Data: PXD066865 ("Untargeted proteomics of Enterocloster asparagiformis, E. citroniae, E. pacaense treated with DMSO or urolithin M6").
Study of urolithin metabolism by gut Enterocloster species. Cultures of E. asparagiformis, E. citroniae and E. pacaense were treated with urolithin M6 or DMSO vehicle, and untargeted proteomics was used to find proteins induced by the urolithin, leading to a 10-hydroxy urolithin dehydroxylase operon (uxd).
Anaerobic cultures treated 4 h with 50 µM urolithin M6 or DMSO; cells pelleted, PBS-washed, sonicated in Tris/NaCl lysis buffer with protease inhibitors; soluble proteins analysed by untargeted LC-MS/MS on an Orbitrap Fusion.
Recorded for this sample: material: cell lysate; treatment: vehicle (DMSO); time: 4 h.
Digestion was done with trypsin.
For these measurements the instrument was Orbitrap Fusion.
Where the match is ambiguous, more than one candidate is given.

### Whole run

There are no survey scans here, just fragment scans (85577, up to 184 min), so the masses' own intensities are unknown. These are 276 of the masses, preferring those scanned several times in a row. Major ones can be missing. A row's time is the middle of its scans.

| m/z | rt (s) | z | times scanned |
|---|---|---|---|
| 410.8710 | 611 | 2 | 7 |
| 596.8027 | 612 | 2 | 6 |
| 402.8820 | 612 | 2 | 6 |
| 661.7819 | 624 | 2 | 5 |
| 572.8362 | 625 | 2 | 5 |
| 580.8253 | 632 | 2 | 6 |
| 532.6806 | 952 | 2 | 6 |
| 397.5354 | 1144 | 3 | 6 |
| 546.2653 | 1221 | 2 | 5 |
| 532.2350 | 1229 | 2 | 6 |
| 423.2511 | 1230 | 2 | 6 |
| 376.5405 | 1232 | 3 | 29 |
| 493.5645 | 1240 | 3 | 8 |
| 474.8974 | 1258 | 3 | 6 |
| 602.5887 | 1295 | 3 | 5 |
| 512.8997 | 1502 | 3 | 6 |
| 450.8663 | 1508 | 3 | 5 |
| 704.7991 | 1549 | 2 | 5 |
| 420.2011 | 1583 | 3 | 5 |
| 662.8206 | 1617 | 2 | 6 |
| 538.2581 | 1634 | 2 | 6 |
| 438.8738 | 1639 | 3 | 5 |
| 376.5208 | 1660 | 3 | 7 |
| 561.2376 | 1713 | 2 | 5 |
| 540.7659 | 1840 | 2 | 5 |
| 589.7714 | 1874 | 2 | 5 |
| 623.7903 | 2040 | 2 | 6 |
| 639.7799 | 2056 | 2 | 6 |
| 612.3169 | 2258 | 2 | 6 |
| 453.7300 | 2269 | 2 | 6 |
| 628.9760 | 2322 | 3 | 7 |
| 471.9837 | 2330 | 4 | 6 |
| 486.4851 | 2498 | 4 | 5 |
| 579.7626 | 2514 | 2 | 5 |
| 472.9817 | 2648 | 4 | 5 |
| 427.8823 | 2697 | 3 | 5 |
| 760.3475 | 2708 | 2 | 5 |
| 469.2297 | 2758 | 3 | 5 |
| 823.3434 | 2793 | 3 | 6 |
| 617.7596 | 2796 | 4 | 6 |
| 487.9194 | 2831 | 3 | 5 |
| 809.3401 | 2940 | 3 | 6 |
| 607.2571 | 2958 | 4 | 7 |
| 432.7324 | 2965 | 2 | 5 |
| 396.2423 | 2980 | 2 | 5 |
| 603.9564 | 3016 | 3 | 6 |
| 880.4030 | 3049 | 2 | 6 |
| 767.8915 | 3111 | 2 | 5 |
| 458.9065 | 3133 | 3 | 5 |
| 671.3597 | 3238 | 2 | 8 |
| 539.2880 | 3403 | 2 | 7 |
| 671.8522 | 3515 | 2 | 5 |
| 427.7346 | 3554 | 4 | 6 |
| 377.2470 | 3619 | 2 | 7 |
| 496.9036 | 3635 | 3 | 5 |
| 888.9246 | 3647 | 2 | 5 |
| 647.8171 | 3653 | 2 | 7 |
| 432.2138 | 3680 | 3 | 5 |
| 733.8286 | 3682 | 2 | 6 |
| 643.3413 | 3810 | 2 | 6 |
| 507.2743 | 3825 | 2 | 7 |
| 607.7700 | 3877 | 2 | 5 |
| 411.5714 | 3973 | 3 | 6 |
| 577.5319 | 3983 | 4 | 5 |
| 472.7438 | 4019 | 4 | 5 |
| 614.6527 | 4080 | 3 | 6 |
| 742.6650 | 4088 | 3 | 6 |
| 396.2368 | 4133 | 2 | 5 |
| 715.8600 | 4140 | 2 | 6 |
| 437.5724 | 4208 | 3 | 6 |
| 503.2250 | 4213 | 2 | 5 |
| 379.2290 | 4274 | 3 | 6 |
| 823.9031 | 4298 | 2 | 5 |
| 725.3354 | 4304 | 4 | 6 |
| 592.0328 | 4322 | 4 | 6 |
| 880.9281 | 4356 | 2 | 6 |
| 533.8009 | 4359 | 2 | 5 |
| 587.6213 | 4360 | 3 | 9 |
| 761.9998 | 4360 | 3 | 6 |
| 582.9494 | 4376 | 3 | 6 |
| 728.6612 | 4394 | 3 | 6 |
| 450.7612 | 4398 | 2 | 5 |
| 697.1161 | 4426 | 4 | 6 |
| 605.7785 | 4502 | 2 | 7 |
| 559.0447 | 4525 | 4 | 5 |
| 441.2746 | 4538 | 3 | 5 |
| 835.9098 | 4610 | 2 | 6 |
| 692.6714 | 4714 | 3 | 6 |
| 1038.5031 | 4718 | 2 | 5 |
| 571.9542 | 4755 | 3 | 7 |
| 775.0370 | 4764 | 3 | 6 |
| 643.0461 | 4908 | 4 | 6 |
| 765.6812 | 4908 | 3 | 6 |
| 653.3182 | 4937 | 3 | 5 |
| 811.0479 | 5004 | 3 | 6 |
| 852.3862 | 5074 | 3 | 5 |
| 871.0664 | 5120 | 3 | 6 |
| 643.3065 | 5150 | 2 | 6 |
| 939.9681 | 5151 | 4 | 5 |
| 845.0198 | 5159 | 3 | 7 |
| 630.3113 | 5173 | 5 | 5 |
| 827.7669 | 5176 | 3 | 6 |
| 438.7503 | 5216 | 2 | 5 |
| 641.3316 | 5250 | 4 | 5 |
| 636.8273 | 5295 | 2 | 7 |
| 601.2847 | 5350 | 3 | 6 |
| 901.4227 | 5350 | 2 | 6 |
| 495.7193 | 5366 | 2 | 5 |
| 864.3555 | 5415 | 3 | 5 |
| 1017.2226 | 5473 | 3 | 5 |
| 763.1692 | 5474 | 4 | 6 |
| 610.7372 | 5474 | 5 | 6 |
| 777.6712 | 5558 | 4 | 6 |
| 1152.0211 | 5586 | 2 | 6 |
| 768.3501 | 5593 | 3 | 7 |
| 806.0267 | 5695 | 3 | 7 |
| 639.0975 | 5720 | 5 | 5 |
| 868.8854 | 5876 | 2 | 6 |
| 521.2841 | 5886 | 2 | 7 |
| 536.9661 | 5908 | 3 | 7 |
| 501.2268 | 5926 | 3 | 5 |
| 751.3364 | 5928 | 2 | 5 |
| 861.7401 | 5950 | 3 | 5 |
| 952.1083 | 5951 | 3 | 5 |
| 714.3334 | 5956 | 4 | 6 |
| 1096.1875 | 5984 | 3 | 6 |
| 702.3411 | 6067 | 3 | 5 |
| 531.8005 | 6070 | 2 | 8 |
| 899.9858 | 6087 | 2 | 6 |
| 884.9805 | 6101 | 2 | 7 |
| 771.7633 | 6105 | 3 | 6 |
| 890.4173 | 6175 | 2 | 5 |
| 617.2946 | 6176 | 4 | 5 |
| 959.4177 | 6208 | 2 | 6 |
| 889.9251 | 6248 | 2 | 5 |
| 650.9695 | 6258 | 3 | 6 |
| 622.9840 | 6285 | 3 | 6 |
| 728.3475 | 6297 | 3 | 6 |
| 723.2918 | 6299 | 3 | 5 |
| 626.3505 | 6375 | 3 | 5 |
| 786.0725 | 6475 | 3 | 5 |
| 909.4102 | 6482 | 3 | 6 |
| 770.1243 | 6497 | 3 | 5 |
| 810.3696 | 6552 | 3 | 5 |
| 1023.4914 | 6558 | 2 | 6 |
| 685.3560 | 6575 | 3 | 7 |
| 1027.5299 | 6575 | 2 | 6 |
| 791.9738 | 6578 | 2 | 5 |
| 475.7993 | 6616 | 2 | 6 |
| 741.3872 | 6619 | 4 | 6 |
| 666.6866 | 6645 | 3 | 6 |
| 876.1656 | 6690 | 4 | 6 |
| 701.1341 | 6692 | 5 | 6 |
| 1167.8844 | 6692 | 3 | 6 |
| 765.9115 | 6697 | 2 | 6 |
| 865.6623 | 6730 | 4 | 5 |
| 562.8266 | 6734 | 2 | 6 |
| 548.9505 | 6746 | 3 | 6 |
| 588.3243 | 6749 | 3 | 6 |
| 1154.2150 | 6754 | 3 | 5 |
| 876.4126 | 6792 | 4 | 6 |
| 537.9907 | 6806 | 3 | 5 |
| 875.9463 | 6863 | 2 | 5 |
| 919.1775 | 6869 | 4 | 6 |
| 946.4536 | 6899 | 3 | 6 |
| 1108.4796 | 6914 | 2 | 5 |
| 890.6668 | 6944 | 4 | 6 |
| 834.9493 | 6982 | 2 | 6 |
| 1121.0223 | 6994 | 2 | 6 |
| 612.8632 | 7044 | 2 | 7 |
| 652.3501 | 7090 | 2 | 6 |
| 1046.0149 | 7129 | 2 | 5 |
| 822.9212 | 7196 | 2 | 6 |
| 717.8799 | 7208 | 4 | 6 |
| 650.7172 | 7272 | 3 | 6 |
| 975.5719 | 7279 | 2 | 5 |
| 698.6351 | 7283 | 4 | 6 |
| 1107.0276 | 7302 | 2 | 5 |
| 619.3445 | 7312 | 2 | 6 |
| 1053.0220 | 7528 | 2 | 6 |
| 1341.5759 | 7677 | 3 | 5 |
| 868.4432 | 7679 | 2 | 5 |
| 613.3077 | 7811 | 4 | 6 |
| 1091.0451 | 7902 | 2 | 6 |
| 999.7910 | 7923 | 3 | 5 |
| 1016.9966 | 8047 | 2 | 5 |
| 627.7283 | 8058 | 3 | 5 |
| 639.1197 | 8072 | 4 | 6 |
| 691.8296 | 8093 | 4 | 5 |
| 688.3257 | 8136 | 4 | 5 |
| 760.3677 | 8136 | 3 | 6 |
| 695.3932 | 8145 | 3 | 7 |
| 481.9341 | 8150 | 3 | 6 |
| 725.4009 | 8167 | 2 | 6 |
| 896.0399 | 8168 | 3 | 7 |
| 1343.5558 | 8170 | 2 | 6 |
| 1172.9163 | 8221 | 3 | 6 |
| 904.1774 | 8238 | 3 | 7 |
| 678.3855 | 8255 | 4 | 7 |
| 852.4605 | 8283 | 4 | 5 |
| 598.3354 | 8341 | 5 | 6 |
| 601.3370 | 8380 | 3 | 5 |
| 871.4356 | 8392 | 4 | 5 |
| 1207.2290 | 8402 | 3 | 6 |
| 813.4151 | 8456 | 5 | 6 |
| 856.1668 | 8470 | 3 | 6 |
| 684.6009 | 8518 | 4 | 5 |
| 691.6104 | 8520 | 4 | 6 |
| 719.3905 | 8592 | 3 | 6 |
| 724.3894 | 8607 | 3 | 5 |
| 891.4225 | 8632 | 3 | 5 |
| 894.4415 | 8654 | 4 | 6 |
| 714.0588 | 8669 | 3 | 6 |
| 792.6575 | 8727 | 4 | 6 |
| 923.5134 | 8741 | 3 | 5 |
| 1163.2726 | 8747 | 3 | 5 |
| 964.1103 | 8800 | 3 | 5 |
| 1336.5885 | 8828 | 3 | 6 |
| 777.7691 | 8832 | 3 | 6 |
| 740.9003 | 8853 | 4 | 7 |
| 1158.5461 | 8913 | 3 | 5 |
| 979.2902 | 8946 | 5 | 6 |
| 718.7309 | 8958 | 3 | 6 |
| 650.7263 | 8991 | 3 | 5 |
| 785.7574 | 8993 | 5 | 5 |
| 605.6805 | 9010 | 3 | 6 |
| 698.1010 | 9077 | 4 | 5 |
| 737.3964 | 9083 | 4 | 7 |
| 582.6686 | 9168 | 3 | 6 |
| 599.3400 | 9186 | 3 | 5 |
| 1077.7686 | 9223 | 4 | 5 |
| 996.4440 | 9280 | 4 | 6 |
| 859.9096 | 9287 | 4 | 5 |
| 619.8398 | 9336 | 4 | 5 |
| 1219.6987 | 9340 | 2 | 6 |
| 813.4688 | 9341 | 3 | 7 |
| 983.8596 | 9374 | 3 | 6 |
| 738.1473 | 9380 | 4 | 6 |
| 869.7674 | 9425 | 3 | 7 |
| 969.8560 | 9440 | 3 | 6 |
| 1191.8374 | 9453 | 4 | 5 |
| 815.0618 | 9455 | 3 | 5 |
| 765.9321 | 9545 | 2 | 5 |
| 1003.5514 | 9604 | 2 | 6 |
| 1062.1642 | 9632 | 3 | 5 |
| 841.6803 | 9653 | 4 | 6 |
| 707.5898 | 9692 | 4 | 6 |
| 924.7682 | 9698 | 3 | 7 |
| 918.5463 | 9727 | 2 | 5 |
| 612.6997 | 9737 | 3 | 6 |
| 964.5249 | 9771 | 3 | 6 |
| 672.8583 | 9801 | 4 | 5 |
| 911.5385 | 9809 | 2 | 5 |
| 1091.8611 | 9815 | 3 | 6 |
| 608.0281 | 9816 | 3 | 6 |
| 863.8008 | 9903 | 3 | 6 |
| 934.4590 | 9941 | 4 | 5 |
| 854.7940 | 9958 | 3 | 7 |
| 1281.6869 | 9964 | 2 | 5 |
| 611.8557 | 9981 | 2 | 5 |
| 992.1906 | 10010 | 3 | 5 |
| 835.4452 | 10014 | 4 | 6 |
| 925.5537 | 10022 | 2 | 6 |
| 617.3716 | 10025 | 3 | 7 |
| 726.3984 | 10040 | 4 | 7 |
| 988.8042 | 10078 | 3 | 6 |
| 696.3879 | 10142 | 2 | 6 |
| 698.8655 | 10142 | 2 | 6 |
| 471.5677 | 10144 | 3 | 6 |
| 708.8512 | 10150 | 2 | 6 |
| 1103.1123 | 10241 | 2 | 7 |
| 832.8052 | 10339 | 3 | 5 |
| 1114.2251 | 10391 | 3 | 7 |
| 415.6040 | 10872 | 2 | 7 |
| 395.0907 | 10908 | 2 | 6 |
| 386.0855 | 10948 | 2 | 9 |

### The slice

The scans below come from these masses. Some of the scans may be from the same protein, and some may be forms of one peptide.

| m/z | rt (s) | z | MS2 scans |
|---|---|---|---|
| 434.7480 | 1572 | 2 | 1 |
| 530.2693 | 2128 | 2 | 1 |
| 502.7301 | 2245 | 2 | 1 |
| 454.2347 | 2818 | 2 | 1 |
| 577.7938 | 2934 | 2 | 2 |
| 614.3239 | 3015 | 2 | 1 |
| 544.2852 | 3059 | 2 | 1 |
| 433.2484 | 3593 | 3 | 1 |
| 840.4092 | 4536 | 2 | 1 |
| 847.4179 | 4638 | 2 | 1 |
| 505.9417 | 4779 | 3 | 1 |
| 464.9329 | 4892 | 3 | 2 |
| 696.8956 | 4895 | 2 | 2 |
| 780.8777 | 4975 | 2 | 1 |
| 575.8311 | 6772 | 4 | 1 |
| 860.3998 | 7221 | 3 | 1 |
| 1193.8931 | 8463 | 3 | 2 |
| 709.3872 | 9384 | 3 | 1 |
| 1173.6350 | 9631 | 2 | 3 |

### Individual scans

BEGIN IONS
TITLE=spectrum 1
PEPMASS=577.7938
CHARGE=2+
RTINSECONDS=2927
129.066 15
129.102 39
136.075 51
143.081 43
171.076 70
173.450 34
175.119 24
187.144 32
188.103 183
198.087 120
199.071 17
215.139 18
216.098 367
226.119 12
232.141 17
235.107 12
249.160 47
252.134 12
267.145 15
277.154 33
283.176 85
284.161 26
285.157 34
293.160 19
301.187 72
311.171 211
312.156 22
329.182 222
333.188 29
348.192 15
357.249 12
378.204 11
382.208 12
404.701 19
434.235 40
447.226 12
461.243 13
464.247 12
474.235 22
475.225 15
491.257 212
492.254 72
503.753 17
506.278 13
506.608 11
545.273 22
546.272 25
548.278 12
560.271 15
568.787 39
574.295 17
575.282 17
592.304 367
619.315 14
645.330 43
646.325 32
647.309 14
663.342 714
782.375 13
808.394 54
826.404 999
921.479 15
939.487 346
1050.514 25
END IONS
Proposed peptide: NTLYATGTTGR
Conf.: very strong
Assignments: Imm-Y (136.075) | y1 (175.119) | internal-TL-CO (187.144) | a2 (188.103) | b2-H2O (198.087) | b2-NH3 (199.071) | internal-TL (215.139) | b2 (216.098) | y2 (232.141) | internal-YA (235.107) | internal-LY-CO (249.160) | internal-LY (277.154) | a3 (301.187) | b3-H2O (311.171) | b3-NH3 (312.156) | b3 (329.182) | y3 (333.188) | internal-LYA (348.192) | internal-TLY (378.204) | y8-H2O++ (404.701) | y4 (434.235) | y9-H2O++ (461.243) | b4-H2O (474.235) | y5 (491.257) | b5-H2O (545.273) | p-H2O++ (568.787) | y6-H2O (574.295) | y6-NH3 (575.282) | y6 (592.304) | y7-H2O (645.330) | b6-H2O (646.325) | b6-NH3 (647.309) | y7 (663.342) | y8-H2O (808.394) | y8 (826.404) | y9-H2O (921.479) | y9 (939.487)

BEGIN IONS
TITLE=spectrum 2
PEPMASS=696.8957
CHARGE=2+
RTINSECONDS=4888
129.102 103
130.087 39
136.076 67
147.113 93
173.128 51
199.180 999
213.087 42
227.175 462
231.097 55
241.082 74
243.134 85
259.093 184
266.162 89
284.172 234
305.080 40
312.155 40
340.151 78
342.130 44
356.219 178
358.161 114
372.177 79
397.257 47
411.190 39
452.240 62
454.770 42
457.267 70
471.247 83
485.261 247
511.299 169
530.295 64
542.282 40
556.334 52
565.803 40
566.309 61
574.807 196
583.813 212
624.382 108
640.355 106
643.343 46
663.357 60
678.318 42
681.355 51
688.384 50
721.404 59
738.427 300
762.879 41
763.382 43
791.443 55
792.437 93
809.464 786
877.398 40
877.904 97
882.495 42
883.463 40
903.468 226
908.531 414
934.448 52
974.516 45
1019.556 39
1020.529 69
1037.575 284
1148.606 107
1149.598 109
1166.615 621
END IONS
Proposed peptide: LIEEVANLNIHK
Conf.: very strong
Assignments: y1-H2O (129.102) | y1-NH3 (130.087) | y1 (147.113) | a2 (199.180) | b2 (227.175) | internal-EE-CO (231.097) | internal-EE-H2O (241.082) | internal-IE (243.134) | internal-EE (259.093) | y2-H2O (266.162) | y2 (284.172) | internal-EEV-H2O (340.151) | b3 (356.219) | internal-EEV (358.161) | internal-IEE (372.177) | y3 (397.257) | y8++ (454.770) | a4 (457.267) | internal-IEEV (471.247) | b4 (485.261) | y4 (511.299) | y10-H2O++ (574.807) | y10++ (583.813) | y5 (624.382) | y11++ (640.355) | p-NH3++ (688.384) | y6-NH3 (721.404) | y6 (738.427) | y7-NH3 (792.437) | y7 (809.464) | b8 (882.495) | y8 (908.531) | y9-H2O (1019.556) | y9 (1037.575) | y10-H2O (1148.606) | y10-NH3 (1149.598) | y10 (1166.615)

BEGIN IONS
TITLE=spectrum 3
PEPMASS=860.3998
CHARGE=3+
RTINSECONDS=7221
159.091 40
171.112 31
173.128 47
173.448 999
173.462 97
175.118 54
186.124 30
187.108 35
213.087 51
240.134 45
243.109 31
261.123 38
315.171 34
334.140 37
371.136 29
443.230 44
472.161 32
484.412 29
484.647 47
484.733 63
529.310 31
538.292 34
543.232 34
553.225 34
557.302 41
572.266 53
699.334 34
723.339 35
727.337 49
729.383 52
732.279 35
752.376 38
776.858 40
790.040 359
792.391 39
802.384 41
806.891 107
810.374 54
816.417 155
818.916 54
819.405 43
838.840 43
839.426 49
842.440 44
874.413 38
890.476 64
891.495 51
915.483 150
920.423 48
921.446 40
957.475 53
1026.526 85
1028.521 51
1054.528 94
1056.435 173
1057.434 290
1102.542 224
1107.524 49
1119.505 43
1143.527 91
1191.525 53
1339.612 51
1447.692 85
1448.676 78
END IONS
Proposed peptide: unassigned

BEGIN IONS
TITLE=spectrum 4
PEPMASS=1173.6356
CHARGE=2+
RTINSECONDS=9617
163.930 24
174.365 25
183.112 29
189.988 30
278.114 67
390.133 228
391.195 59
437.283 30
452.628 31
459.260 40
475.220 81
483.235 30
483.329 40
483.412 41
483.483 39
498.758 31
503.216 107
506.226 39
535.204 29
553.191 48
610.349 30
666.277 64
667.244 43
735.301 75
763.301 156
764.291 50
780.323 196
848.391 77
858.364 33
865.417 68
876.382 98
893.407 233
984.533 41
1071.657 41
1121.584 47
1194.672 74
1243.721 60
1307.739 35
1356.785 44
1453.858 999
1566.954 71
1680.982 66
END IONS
Proposed peptide: LC[+58.0055]DIYNIPLATNLASAELLIK
Conf.: strong
Assignments: internal-YN (278.114) | b3 (390.133) | internal-IYN (391.195) | a4 (475.220) | b4 (503.216) | internal-DIYN (506.226) | internal-C[+58.0055]DIY (553.191) | b5 (666.277) | b6-NH3 (763.301) | b6 (780.323) | b7-NH3 (876.382) | b7 (893.407) | y12 (1243.721) | y14 (1453.858) | y15 (1566.954) | y16 (1680.982)

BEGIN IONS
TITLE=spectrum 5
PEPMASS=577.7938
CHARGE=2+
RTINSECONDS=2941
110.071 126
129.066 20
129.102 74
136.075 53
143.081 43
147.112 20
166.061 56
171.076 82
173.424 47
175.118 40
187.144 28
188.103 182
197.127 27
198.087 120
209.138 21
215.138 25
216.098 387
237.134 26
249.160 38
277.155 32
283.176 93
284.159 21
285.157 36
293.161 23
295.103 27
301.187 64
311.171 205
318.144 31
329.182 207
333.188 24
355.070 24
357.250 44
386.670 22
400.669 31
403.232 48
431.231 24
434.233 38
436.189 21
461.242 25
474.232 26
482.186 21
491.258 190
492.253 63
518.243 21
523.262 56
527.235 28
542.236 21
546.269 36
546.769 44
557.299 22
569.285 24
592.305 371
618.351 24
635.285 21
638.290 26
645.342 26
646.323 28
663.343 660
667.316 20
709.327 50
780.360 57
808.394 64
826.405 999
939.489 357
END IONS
Same precursor as scan 1 and at about the same time. Recurring here: that scan's y1, y3, y4, y5, y6, y7, y8 and y9.
Proposed peptide: NTLYATGTTGR
Conf.: very strong
Assignments: Imm-Y (136.075) | y1 (175.118) | internal-TL-CO (187.144) | a2 (188.103) | internal-TL-H2O (197.127) | b2-H2O (198.087) | internal-TL (215.138) | b2 (216.098) | internal-LY-CO (249.160) | internal-LY (277.155) | a3 (301.187) | b3-H2O (311.171) | b3 (329.182) | y3 (333.188) | y4 (434.233) | y9-H2O++ (461.242) | b4-H2O (474.232) | y5 (491.258) | p-NH3++ (569.285) | y6 (592.305) | b6-H2O (646.323) | y7 (663.343) | y8-H2O (808.394) | y8 (826.405) | y9 (939.489)

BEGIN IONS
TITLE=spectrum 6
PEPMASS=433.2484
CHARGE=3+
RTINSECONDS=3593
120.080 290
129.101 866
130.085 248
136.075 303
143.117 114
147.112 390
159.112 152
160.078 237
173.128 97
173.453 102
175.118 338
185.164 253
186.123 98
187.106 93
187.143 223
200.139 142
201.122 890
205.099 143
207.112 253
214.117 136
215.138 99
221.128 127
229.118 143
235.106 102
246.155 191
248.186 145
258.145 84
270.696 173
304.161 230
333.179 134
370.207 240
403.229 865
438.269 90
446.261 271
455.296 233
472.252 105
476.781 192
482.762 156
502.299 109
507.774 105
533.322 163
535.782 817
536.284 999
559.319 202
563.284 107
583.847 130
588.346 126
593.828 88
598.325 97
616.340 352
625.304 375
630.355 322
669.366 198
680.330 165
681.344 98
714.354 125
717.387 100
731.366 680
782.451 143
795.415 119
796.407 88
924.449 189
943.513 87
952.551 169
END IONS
Proposed peptide: MTIGLIAHDAKK
Conf.: strong
Assignments: y1-H2O (129.101) | y1-NH3 (130.085) | y1 (147.112) | a2 (205.099) | y9++ (476.781) | y10++ (533.322) | y11++ (583.847) | y5 (598.325) | y6 (669.366) | y7 (782.451) | y9 (952.551)

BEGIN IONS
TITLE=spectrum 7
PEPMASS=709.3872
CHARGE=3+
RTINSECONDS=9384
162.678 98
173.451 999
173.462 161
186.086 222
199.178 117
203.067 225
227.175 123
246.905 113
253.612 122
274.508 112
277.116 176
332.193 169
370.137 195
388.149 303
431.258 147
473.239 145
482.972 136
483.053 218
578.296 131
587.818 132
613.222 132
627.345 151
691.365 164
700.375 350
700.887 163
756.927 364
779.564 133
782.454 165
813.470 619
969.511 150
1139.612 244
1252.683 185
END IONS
Proposed peptide: SDGQIILFIDELHTIVGAGK
Conf.: very strong
Assignments: internal-GQ (186.086) | b2 (203.067) | internal-II (227.175) | y4 (332.193) | b4-H2O (370.137) | b4 (388.149) | y5 (431.258) | y13++ (700.375) | y14++ (756.927) | y8 (782.454) | y15++ (813.470) | y11 (1139.612) | y12 (1252.683)

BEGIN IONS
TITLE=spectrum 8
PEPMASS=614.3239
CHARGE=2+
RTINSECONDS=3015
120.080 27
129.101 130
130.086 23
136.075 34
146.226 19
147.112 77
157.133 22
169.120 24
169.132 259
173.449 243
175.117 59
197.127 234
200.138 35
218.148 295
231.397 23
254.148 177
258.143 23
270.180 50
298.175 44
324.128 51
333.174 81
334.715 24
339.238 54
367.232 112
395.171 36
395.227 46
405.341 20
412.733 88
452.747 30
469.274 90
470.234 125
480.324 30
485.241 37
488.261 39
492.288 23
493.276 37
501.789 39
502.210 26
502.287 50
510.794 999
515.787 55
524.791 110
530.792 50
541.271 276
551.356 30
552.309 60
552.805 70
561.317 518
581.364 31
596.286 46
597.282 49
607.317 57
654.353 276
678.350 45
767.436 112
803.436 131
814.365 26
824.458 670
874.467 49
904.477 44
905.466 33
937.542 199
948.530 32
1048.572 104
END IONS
Proposed peptide: [Acetyl]-M[Oxidation]TIGLIAHDAK
Conf.: very strong
Assignments: y1-H2O (129.101) | y1-NH3 (130.086) | y1 (147.112) | y2-H2O (200.138) | y2 (218.148) | internal-AHD (324.128) | y3 (333.174) | y8++ (412.733) | y9++ (469.274) | y4 (470.234) | y10-H2O++ (510.794) | y5 (541.271) | y6 (654.353) | y7 (767.436) | y8 (824.458) | y9 (937.542)

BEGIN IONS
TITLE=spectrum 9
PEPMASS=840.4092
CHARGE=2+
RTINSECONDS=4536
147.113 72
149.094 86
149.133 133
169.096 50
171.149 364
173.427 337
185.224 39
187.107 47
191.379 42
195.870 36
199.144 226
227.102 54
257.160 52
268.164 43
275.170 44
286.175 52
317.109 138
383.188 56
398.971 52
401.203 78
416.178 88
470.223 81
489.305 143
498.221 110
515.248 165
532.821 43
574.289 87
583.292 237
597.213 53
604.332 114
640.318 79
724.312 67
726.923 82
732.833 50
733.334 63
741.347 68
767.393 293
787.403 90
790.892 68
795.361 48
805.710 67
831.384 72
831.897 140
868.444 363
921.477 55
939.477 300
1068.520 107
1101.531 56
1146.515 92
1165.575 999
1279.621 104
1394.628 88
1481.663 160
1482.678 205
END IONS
Proposed peptide: VVSDNPEATYDTLQK
Conf.: very strong
Assignments: y1 (147.113) | internal-VS-H2O (169.096) | a2 (171.149) | internal-VS (187.107) | b2 (199.144) | internal-PE (227.102) | y2-H2O (257.160) | b3-H2O (268.164) | y2 (275.170) | b3 (286.175) | internal-SDN (317.109) | b4-H2O (383.188) | b4 (401.203) | internal-VSDN (416.178) | y4 (489.305) | b5-NH3 (498.221) | b5 (515.248) | y10-H2O++ (574.289) | y10++ (583.292) | y5 (604.332) | y11++ (640.318) | b7-NH3 (724.312) | y13-NH3++ (732.833) | y13-NH3++ isotope (733.334) | b7 (741.347) | y6 (767.393) | b8-NH3 (795.361) | p-NH3++ (831.897) | y7 (868.444) | y8-H2O (921.477) | y8 (939.477) | y9 (1068.520) | y10 (1165.575) | y11 (1279.621) | y12 (1394.628) | y13 (1481.663) | y13 isotope (1482.678)

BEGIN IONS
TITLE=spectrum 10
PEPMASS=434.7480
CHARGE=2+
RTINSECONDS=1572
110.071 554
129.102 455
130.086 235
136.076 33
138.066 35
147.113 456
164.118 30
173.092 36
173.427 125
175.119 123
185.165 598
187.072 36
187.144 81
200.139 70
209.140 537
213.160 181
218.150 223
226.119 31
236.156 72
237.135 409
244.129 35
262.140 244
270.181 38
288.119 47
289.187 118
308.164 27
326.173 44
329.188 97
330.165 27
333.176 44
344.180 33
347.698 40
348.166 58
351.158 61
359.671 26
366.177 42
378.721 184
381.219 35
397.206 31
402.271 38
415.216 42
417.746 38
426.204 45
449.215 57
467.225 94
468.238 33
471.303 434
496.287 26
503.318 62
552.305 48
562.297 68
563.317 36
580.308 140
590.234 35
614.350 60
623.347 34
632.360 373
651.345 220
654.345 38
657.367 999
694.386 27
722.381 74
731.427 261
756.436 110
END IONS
Proposed peptide: HVETLAAK
Conf.: very strong
Assignments: Imm-H (110.071) | y1-H2O (129.102) | y1-NH3 (130.086) | y1 (147.113) | y2-H2O (200.139) | a2 (209.140) | y2 (218.150) | b2 (237.135) | y3 (289.187) | b6++ (326.173) | internal-VET (330.165) | internal-ETL (344.180) | b3-H2O (348.166) | b3 (366.177) | y4 (402.271) | internal-ETLA (415.216) | b4-H2O (449.215) | b4 (467.225) | y5 (503.318) | b5-H2O (562.297) | b5 (580.308) | y6-H2O (614.350) | a6 (623.347) | y6 (632.360) | b6 (651.345) | a7 (694.386) | b7 (722.381) | y7 (731.427)
Probably co-isolated: LVGEPAKR [z=2] - y1 (175.119) | b2 (213.160) | b3 (270.181) | y4 (471.303) | y6 (657.367) | y7 (756.436)

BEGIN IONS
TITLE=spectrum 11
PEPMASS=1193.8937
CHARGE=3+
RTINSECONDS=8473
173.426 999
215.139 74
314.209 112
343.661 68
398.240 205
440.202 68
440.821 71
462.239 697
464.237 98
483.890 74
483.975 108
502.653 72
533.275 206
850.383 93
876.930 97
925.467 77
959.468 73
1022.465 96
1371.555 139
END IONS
Proposed peptide: no reliable match

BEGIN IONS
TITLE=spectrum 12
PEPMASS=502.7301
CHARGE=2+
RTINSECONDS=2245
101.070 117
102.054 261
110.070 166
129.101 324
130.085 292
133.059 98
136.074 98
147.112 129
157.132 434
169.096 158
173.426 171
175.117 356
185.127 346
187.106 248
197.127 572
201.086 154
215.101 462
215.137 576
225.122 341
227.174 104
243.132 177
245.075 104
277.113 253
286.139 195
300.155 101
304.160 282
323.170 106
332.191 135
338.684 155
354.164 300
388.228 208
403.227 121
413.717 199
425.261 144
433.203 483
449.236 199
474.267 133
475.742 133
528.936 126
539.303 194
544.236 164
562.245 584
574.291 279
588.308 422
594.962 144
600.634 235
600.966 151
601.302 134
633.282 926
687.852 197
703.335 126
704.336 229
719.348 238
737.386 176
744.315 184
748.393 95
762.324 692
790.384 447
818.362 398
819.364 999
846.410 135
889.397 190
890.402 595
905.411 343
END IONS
Proposed peptide: ELEAEEER
Conf.: strong
Assignments: a1 (102.054) | y1 (175.117) | a2 (215.137) | b2-H2O (225.122) | b2 (243.132) | y2 (304.160) | b3-H2O (354.164) | y3 (433.203) | y4-H2O (544.236) | y4 (562.245) | y5 (633.282) | y6-H2O (744.315) | y6 (762.324)
Probably co-isolated: IADEADAAAR [z=2] - b2 (185.127) | b3 (300.155) | y4 (388.228) | y6 (574.291) | y7 (703.335) | y8 (818.362) | y9 (889.397)

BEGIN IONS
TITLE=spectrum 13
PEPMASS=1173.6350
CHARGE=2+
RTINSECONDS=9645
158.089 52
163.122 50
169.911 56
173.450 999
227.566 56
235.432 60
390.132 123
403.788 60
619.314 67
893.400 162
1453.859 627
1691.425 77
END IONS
Same precursor as scan 4 and at about the same time. The peaks in common include scan 4's b3, b7 and y14.
Proposed peptide: LC[+58.0055]DIYNIPLATNLASAELLIK
Conf.: weak
Assignments: b3 (390.132) | b7 (893.400) | y14 (1453.859)

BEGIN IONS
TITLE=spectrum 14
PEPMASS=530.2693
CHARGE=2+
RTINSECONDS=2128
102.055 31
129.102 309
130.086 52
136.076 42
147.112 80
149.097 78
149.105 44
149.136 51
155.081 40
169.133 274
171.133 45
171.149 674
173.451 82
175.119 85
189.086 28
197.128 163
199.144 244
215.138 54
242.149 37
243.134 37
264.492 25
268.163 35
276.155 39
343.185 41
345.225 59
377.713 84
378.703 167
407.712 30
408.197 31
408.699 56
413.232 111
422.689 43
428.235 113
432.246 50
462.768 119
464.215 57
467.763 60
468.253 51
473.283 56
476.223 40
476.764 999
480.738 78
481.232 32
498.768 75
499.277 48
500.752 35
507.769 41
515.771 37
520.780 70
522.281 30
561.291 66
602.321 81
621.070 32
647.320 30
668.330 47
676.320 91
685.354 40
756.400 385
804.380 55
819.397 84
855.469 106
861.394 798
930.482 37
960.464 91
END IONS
Proposed peptide: VVGQDEGVEK
Conf.: very strong
Assignments: Imm-E (102.055) | y1-H2O (129.102) | y1-NH3 (130.086) | y1 (147.112) | a2 (171.149) | b2 (199.144) | y2 (276.155) | y8-NH3++ (422.689) | y4 (432.246) | y9++ (480.738) | b5-H2O (481.232) | y5 (561.291) | y6 (676.320) | y7 (804.380) | y8 (861.394) | y9 (960.464)

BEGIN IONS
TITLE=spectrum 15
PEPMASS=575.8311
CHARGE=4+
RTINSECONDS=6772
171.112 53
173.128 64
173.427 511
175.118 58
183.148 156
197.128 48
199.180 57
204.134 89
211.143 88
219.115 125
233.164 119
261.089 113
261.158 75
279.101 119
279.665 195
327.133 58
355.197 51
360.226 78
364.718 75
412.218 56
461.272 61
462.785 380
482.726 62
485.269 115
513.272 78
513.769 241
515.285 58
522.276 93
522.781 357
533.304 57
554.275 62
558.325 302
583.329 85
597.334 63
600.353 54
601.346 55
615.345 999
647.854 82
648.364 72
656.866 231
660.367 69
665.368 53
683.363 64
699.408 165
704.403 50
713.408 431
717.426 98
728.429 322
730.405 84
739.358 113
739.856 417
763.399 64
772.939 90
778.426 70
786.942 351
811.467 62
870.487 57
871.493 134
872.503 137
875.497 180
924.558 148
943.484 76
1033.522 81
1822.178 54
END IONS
Proposed peptide: AGIKDPTKPIGSFLFLGPTGVGK
Conf.: very strong
Assignments: internal-GI (171.112) | internal-PI-CO (183.148) | y2 (204.134) | internal-PI (211.143) | internal-FL-CO (233.164) | internal-FL (261.158) | y6++ (279.665) | internal-PIGS (355.197) | y4 (360.226) | y8++ (364.718) | internal-PTGVG (412.218) | y5 (461.272) | b5 (485.269) | y6 (558.325) | b12++ (583.329) | y7-H2O (597.334) | y7 (615.345) | b13-H2O++ (647.854) | b13++ (656.866) | b14-H2O++ (704.403) | b14++ (713.408) | y8 (728.429) | b15-NH3++ (778.426) | b15++ (786.942) | b8 (811.467) | y9 (875.497)

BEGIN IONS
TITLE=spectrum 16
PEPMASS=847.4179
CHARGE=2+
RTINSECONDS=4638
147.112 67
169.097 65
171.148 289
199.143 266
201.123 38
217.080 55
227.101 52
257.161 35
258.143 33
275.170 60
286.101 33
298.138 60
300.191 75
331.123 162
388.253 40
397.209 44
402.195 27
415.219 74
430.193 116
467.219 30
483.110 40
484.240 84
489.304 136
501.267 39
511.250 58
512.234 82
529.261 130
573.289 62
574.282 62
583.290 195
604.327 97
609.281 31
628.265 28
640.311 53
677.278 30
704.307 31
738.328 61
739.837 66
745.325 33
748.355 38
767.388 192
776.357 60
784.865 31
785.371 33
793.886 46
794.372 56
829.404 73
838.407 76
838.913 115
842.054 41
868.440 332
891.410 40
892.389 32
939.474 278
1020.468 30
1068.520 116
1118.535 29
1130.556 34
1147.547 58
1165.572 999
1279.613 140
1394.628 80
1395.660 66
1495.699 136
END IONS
Proposed peptide: VVTDNPEATYDTLQK
Conf.: very strong
Assignments: y1 (147.112) | a2 (171.148) | b2 (199.143) | internal-VT (201.123) | internal-TD (217.080) | internal-PE (227.101) | y2-H2O (257.161) | y2-NH3 (258.143) | y2 (275.170) | internal-PEA (298.138) | b3 (300.191) | internal-TDN (331.123) | y3 (388.253) | b4-H2O (397.209) | b4 (415.219) | internal-VTDN (430.193) | y4 (489.304) | a5 (501.267) | b5-H2O (511.250) | b5-NH3 (512.234) | b5 (529.261) | y10-H2O++ (574.282) | y10++ (583.290) | y5 (604.327) | b6-NH3 (609.281) | y11++ (640.311) | internal-PEATYD (677.278) | b7-NH3 (738.328) | y13-NH3++ (739.837) | y13++ (748.355) | y6 (767.388) | p-H2O++ (838.407) | p-NH3++ (838.913) | y7 (868.440) | y8 (939.474) | y9 (1068.520) | y10-H2O (1147.547) | y10 (1165.572) | y11 (1279.613) | y12 (1394.628) | y13 (1495.699)

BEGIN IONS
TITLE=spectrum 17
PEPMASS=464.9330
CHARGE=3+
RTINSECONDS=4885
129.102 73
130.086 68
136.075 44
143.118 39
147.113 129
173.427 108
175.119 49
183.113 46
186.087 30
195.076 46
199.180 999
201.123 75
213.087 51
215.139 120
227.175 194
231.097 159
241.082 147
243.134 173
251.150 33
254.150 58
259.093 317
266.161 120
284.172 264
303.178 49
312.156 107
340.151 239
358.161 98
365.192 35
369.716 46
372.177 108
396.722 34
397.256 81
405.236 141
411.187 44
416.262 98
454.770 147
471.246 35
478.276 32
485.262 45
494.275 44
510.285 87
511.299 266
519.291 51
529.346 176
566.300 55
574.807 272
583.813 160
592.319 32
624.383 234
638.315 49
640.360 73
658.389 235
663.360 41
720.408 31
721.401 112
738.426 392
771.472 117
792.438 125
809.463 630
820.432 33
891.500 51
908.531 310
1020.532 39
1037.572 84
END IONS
The same neutral mass as scan 2, at another charge and at about the same time. The peaks in common include scan 2's y5, y6, y7, y8, y8++, y9, y10++ and y11++.
Proposed peptide: LIEEVANLNIHK
Conf.: very strong
Assignments: y1-H2O (129.102) | y1-NH3 (130.086) | y1 (147.113) | internal-AN (186.087) | a2 (199.180) | internal-IE-CO (215.139) | b2 (227.175) | internal-EE-CO (231.097) | internal-EE-H2O (241.082) | internal-IE (243.134) | internal-IH (251.150) | internal-EE (259.093) | y2-H2O (266.161) | y2 (284.172) | internal-EEV-H2O (340.151) | internal-EEV (358.161) | internal-NIH (365.192) | y6++ (369.716) | internal-IEE (372.177) | y7-NH3++ (396.722) | y3 (397.256) | y7++ (405.236) | y8++ (454.770) | internal-IEEV (471.246) | internal-LNIH (478.276) | b4 (485.262) | y4-NH3 (494.275) | y9-H2O++ (510.285) | y4 (511.299) | y9++ (519.291) | y10-H2O++ (574.807) | y10++ (583.813) | y5 (624.383) | y11++ (640.360) | y6-NH3 (721.401) | y6 (738.426) | y7-NH3 (792.438) | y7 (809.463) | y8-NH3 (891.500) | y8 (908.531) | y9 (1037.572)
Probably co-isolated: GTLELLQR [z=2] - y1 (175.119) | y2 (303.178) | y3 (416.262) | y4 (529.346) | y5 (658.389) | y6 (771.472)

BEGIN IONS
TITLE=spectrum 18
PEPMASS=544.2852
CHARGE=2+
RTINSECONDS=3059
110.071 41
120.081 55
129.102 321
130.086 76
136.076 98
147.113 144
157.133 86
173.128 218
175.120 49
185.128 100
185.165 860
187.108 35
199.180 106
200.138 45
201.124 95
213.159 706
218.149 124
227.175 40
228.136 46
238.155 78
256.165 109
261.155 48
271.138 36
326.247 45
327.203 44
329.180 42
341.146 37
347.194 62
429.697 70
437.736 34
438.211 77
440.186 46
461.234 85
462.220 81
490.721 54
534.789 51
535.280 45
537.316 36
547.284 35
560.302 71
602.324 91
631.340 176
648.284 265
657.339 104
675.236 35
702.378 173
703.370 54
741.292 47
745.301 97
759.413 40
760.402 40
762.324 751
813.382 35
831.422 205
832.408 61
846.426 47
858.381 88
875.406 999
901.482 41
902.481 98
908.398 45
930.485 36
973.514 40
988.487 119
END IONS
Proposed peptide: VLINGEDEAK
Conf.: very strong
Assignments: y1-H2O (129.102) | y1-NH3 (130.086) | y1 (147.113) | a2 (185.165) | internal-LI-CO (199.180) | y2-H2O (200.138) | y2-NH3 (201.124) | b2 (213.159) | y2 (218.149) | internal-LI (227.175) | internal-IN (228.136) | b3 (326.247) | y3-H2O (329.180) | y3 (347.194) | y8-NH3++ (429.697) | y8++ (438.211) | y4 (462.220) | p-H2O++ (535.280) | y6 (648.284) | y7-NH3 (745.301) | y7 (762.324) | y8-NH3 (858.381) | y8 (875.406) | y9 (988.487)

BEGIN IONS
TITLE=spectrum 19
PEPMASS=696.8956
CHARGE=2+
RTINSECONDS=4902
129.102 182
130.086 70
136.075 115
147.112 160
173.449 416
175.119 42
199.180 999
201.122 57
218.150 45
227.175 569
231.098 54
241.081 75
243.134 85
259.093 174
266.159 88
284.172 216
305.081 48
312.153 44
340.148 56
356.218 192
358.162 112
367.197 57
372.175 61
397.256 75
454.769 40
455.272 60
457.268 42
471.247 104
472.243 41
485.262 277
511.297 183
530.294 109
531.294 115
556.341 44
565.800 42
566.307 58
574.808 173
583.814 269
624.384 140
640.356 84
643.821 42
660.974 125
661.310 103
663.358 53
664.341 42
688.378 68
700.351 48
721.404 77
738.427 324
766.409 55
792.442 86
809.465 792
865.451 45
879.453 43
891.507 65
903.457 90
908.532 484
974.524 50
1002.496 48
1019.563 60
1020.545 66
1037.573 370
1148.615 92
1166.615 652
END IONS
Same precursor as scan 2 and at about the same time. Shared peaks include scan 2's y6, y7, y8, y8++, y9, y10, y10++ and y11++.
Proposed peptide: LIEEVANLNIHK
Conf.: very strong
Assignments: y1-H2O (129.102) | y1-NH3 (130.086) | y1 (147.112) | a2 (199.180) | b2 (227.175) | internal-EE-CO (231.098) | internal-EE-H2O (241.081) | internal-IE (243.134) | internal-EE (259.093) | y2-H2O (266.159) | y2 (284.172) | internal-EEV-H2O (340.148) | b3 (356.218) | internal-EEV (358.162) | internal-IEE (372.175) | y3 (397.256) | y8++ (454.769) | a4 (457.268) | internal-IEEV (471.247) | b4 (485.262) | y4 (511.297) | y10-H2O++ (574.808) | y10++ (583.814) | y5 (624.384) | y11++ (640.356) | p-NH3++ (688.378) | y6-NH3 (721.404) | y6 (738.427) | y7-NH3 (792.442) | y7 (809.465) | y8-NH3 (891.507) | y8 (908.532) | y9-H2O (1019.563) | y9-NH3 (1020.545) | y9 (1037.573) | y10-H2O (1148.615) | y10 (1166.615)

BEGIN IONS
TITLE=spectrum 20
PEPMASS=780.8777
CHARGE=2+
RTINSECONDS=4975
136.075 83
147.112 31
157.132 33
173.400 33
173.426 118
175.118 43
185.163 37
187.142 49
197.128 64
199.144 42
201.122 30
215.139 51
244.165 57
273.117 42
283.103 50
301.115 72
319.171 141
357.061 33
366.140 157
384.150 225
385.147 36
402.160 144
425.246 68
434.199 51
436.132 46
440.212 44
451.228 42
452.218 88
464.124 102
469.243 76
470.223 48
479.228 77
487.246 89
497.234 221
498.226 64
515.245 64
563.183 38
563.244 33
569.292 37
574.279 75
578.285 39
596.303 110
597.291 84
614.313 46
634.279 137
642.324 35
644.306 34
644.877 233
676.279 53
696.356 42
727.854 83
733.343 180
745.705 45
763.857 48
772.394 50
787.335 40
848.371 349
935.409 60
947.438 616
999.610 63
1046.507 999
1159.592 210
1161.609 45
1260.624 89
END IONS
Proposed peptide: EGNTIVVDVAEDGSR
Conf.: very strong
Assignments: y1 (175.118) | internal-TI-CO (187.142) | internal-TI-H2O (197.128) | internal-VV (199.144) | internal-TI (215.139) | a3 (273.117) | b3-H2O (283.103) | b3 (301.115) | y3 (319.171) | b4-H2O (384.150) | b4 (402.160) | y4 (434.199) | a5 (487.246) | b5-H2O (497.234) | b5 (515.245) | y5 (563.244) | b6-H2O (596.303) | b6-NH3 (597.291) | b6 (614.313) | y6 (634.279) | b7-NH3 (696.356) | y7 (733.343) | y8 (848.371) | y9 (947.438) | y10 (1046.507) | y11 (1159.592)

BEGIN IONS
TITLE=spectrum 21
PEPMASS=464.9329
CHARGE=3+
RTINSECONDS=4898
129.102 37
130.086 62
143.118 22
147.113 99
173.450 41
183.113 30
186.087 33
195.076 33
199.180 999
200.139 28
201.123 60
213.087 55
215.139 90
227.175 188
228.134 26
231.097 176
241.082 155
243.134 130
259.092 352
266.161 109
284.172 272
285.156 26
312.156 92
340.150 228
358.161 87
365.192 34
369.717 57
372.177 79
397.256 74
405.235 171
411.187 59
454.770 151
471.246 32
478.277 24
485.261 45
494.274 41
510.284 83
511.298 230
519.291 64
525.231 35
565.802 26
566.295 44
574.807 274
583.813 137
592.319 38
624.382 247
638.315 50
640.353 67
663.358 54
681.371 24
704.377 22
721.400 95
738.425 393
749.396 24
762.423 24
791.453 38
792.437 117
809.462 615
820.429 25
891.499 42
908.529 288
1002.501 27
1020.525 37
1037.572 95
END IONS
Same neutral mass as scan 2, in a different charge state and at about the same time. The peaks in common include that scan's y5, y6, y7, y8, y8++, y9, y10++ and y11++.
Proposed peptide: LIEEVANLNIHK
Conf.: very strong
Assignments: y1-H2O (129.102) | y1-NH3 (130.086) | y1 (147.113) | internal-AN (186.087) | a2 (199.180) | internal-NL-CO (200.139) | internal-IE-CO (215.139) | b2 (227.175) | internal-NL (228.134) | internal-EE-CO (231.097) | internal-EE-H2O (241.082) | internal-IE (243.134) | internal-EE (259.092) | y2-H2O (266.161) | y2 (284.172) | internal-VAN (285.156) | internal-EEV-H2O (340.150) | internal-EEV (358.161) | internal-NIH (365.192) | y6++ (369.717) | internal-IEE (372.177) | y3 (397.256) | y7++ (405.235) | y8++ (454.770) | internal-IEEV (471.246) | internal-LNIH (478.277) | b4 (485.261) | y4-NH3 (494.274) | y9-H2O++ (510.284) | y4 (511.298) | y9++ (519.291) | y10-H2O++ (574.807) | y10++ (583.813) | y5 (624.382) | y11++ (640.353) | y6-NH3 (721.400) | y6 (738.425) | y7-NH3 (792.437) | y7 (809.462) | y8-NH3 (891.499) | y8 (908.529) | y9 (1037.572)

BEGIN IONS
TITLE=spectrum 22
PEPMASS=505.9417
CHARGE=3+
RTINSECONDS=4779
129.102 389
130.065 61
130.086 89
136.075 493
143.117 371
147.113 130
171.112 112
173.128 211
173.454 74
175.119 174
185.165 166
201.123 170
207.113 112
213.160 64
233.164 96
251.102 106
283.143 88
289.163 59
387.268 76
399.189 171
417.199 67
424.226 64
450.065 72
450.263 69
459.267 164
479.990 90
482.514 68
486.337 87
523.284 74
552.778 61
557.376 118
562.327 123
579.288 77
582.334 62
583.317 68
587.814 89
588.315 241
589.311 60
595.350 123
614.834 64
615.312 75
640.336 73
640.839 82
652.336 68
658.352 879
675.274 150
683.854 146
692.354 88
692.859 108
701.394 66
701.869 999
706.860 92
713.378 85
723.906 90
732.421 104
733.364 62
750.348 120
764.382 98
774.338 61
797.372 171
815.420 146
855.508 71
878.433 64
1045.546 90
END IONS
Proposed peptide: LSSLREEIEAVNR
Conf.: very strong
Assignments: a2 (173.128) | y1 (175.119) | b2 (201.123) | y2 (289.163) | y4 (459.267) | y5 (588.315) | y10++ (614.834) | y11++ (658.352) | y12-H2O++ (692.859) | y6 (701.394) | y12++ (701.869) | b7 (815.420)

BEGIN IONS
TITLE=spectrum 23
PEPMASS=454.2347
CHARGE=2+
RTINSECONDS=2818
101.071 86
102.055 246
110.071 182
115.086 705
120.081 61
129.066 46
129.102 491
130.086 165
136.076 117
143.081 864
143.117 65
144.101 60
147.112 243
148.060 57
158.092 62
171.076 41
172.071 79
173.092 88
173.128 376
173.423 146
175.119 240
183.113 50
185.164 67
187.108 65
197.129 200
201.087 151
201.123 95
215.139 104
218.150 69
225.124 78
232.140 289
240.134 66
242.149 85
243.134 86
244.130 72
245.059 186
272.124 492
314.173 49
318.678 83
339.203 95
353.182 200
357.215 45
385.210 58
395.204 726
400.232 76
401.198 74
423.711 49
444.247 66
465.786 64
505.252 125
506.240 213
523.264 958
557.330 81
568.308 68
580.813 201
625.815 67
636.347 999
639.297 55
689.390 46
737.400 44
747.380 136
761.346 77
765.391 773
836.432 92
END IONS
Proposed peptide: AAELQYGR
Conf.: very strong
Assignments: Imm-Q (101.071) | Imm-E (102.055) | a2 (115.086) | Imm-Y (136.076) | b2 (143.081) | y1-NH3 (158.092) | internal-AE-CO (173.092) | y1 (175.119) | internal-AE (201.087) | internal-EL-CO (215.139) | internal-EL-H2O (225.124) | y2 (232.140) | internal-LQ (242.149) | internal-EL (243.134) | a3 (244.130) | b3 (272.124) | internal-AEL (314.173) | y5++ (318.678) | a4 (357.215) | b4 (385.210) | y3 (395.204) | y4-H2O (505.252) | y4-NH3 (506.240) | y4 (523.264) | y5 (636.347) | y6-H2O (747.380) | y6 (765.391) | y7 (836.432)

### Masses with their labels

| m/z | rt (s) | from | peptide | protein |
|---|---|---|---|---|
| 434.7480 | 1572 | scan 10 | HVETLAAK | clpB |
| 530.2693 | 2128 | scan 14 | VVGQDEGVEK | clpB (or a close relative) |
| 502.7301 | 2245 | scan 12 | ELEAEEER | clpB |
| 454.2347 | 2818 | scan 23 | AAELQYGR | clpB |
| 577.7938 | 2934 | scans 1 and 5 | NTLYATGTTGR | mgsA |
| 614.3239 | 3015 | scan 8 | [Acetyl]-M[Oxidation]TIGLIAHDAK | mgsA |
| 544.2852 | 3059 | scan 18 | VLINGEDEAK | clpB |
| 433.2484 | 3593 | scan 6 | MTIGLIAHDAKK | mgsA |
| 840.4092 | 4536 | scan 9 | VVSDNPEATYDTLQK | a variant or close relative of clpB |
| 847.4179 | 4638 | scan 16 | VVTDNPEATYDTLQK | clpB |
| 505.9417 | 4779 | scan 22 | LSSLREEIEAVNR | clpB |
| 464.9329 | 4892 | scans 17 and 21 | LIEEVANLNIHK | mgsA |
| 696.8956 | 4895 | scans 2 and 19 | LIEEVANLNIHK | mgsA |
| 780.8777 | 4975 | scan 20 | EGNTIVVDVAEDGSR | clpB |
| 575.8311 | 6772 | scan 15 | AGIKDPTKPIGSFLFLGPTGVGK | clpB |
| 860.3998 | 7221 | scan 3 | unknown | - |
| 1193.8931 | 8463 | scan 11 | unknown | - |
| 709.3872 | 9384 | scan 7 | SDGQIILFIDELHTIVGAGK | clpB |
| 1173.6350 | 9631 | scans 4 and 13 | LC[+58.0055]DIYNIPLATNLASAELLIK | mgsA |

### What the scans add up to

- Scans 1, 2, 4, 5, 6, 8, 17, 19 and 21: 5 peptides of Methylglyoxal synthase (mgsA, A0A3E2VIJ1, Enterocloster citroniae). These scans cover residues 1-12, 29-51 and 97-117 of its 131 residues. Scan 13 may belong here too.
- Scans 7, 9, 10, 12, 14, 15, 16, 18, 20, 22 and 23: 11 peptides of Chaperone protein ClpB (clpB, A0A3E2VEA8, Enterocloster citroniae) or of its close relatives.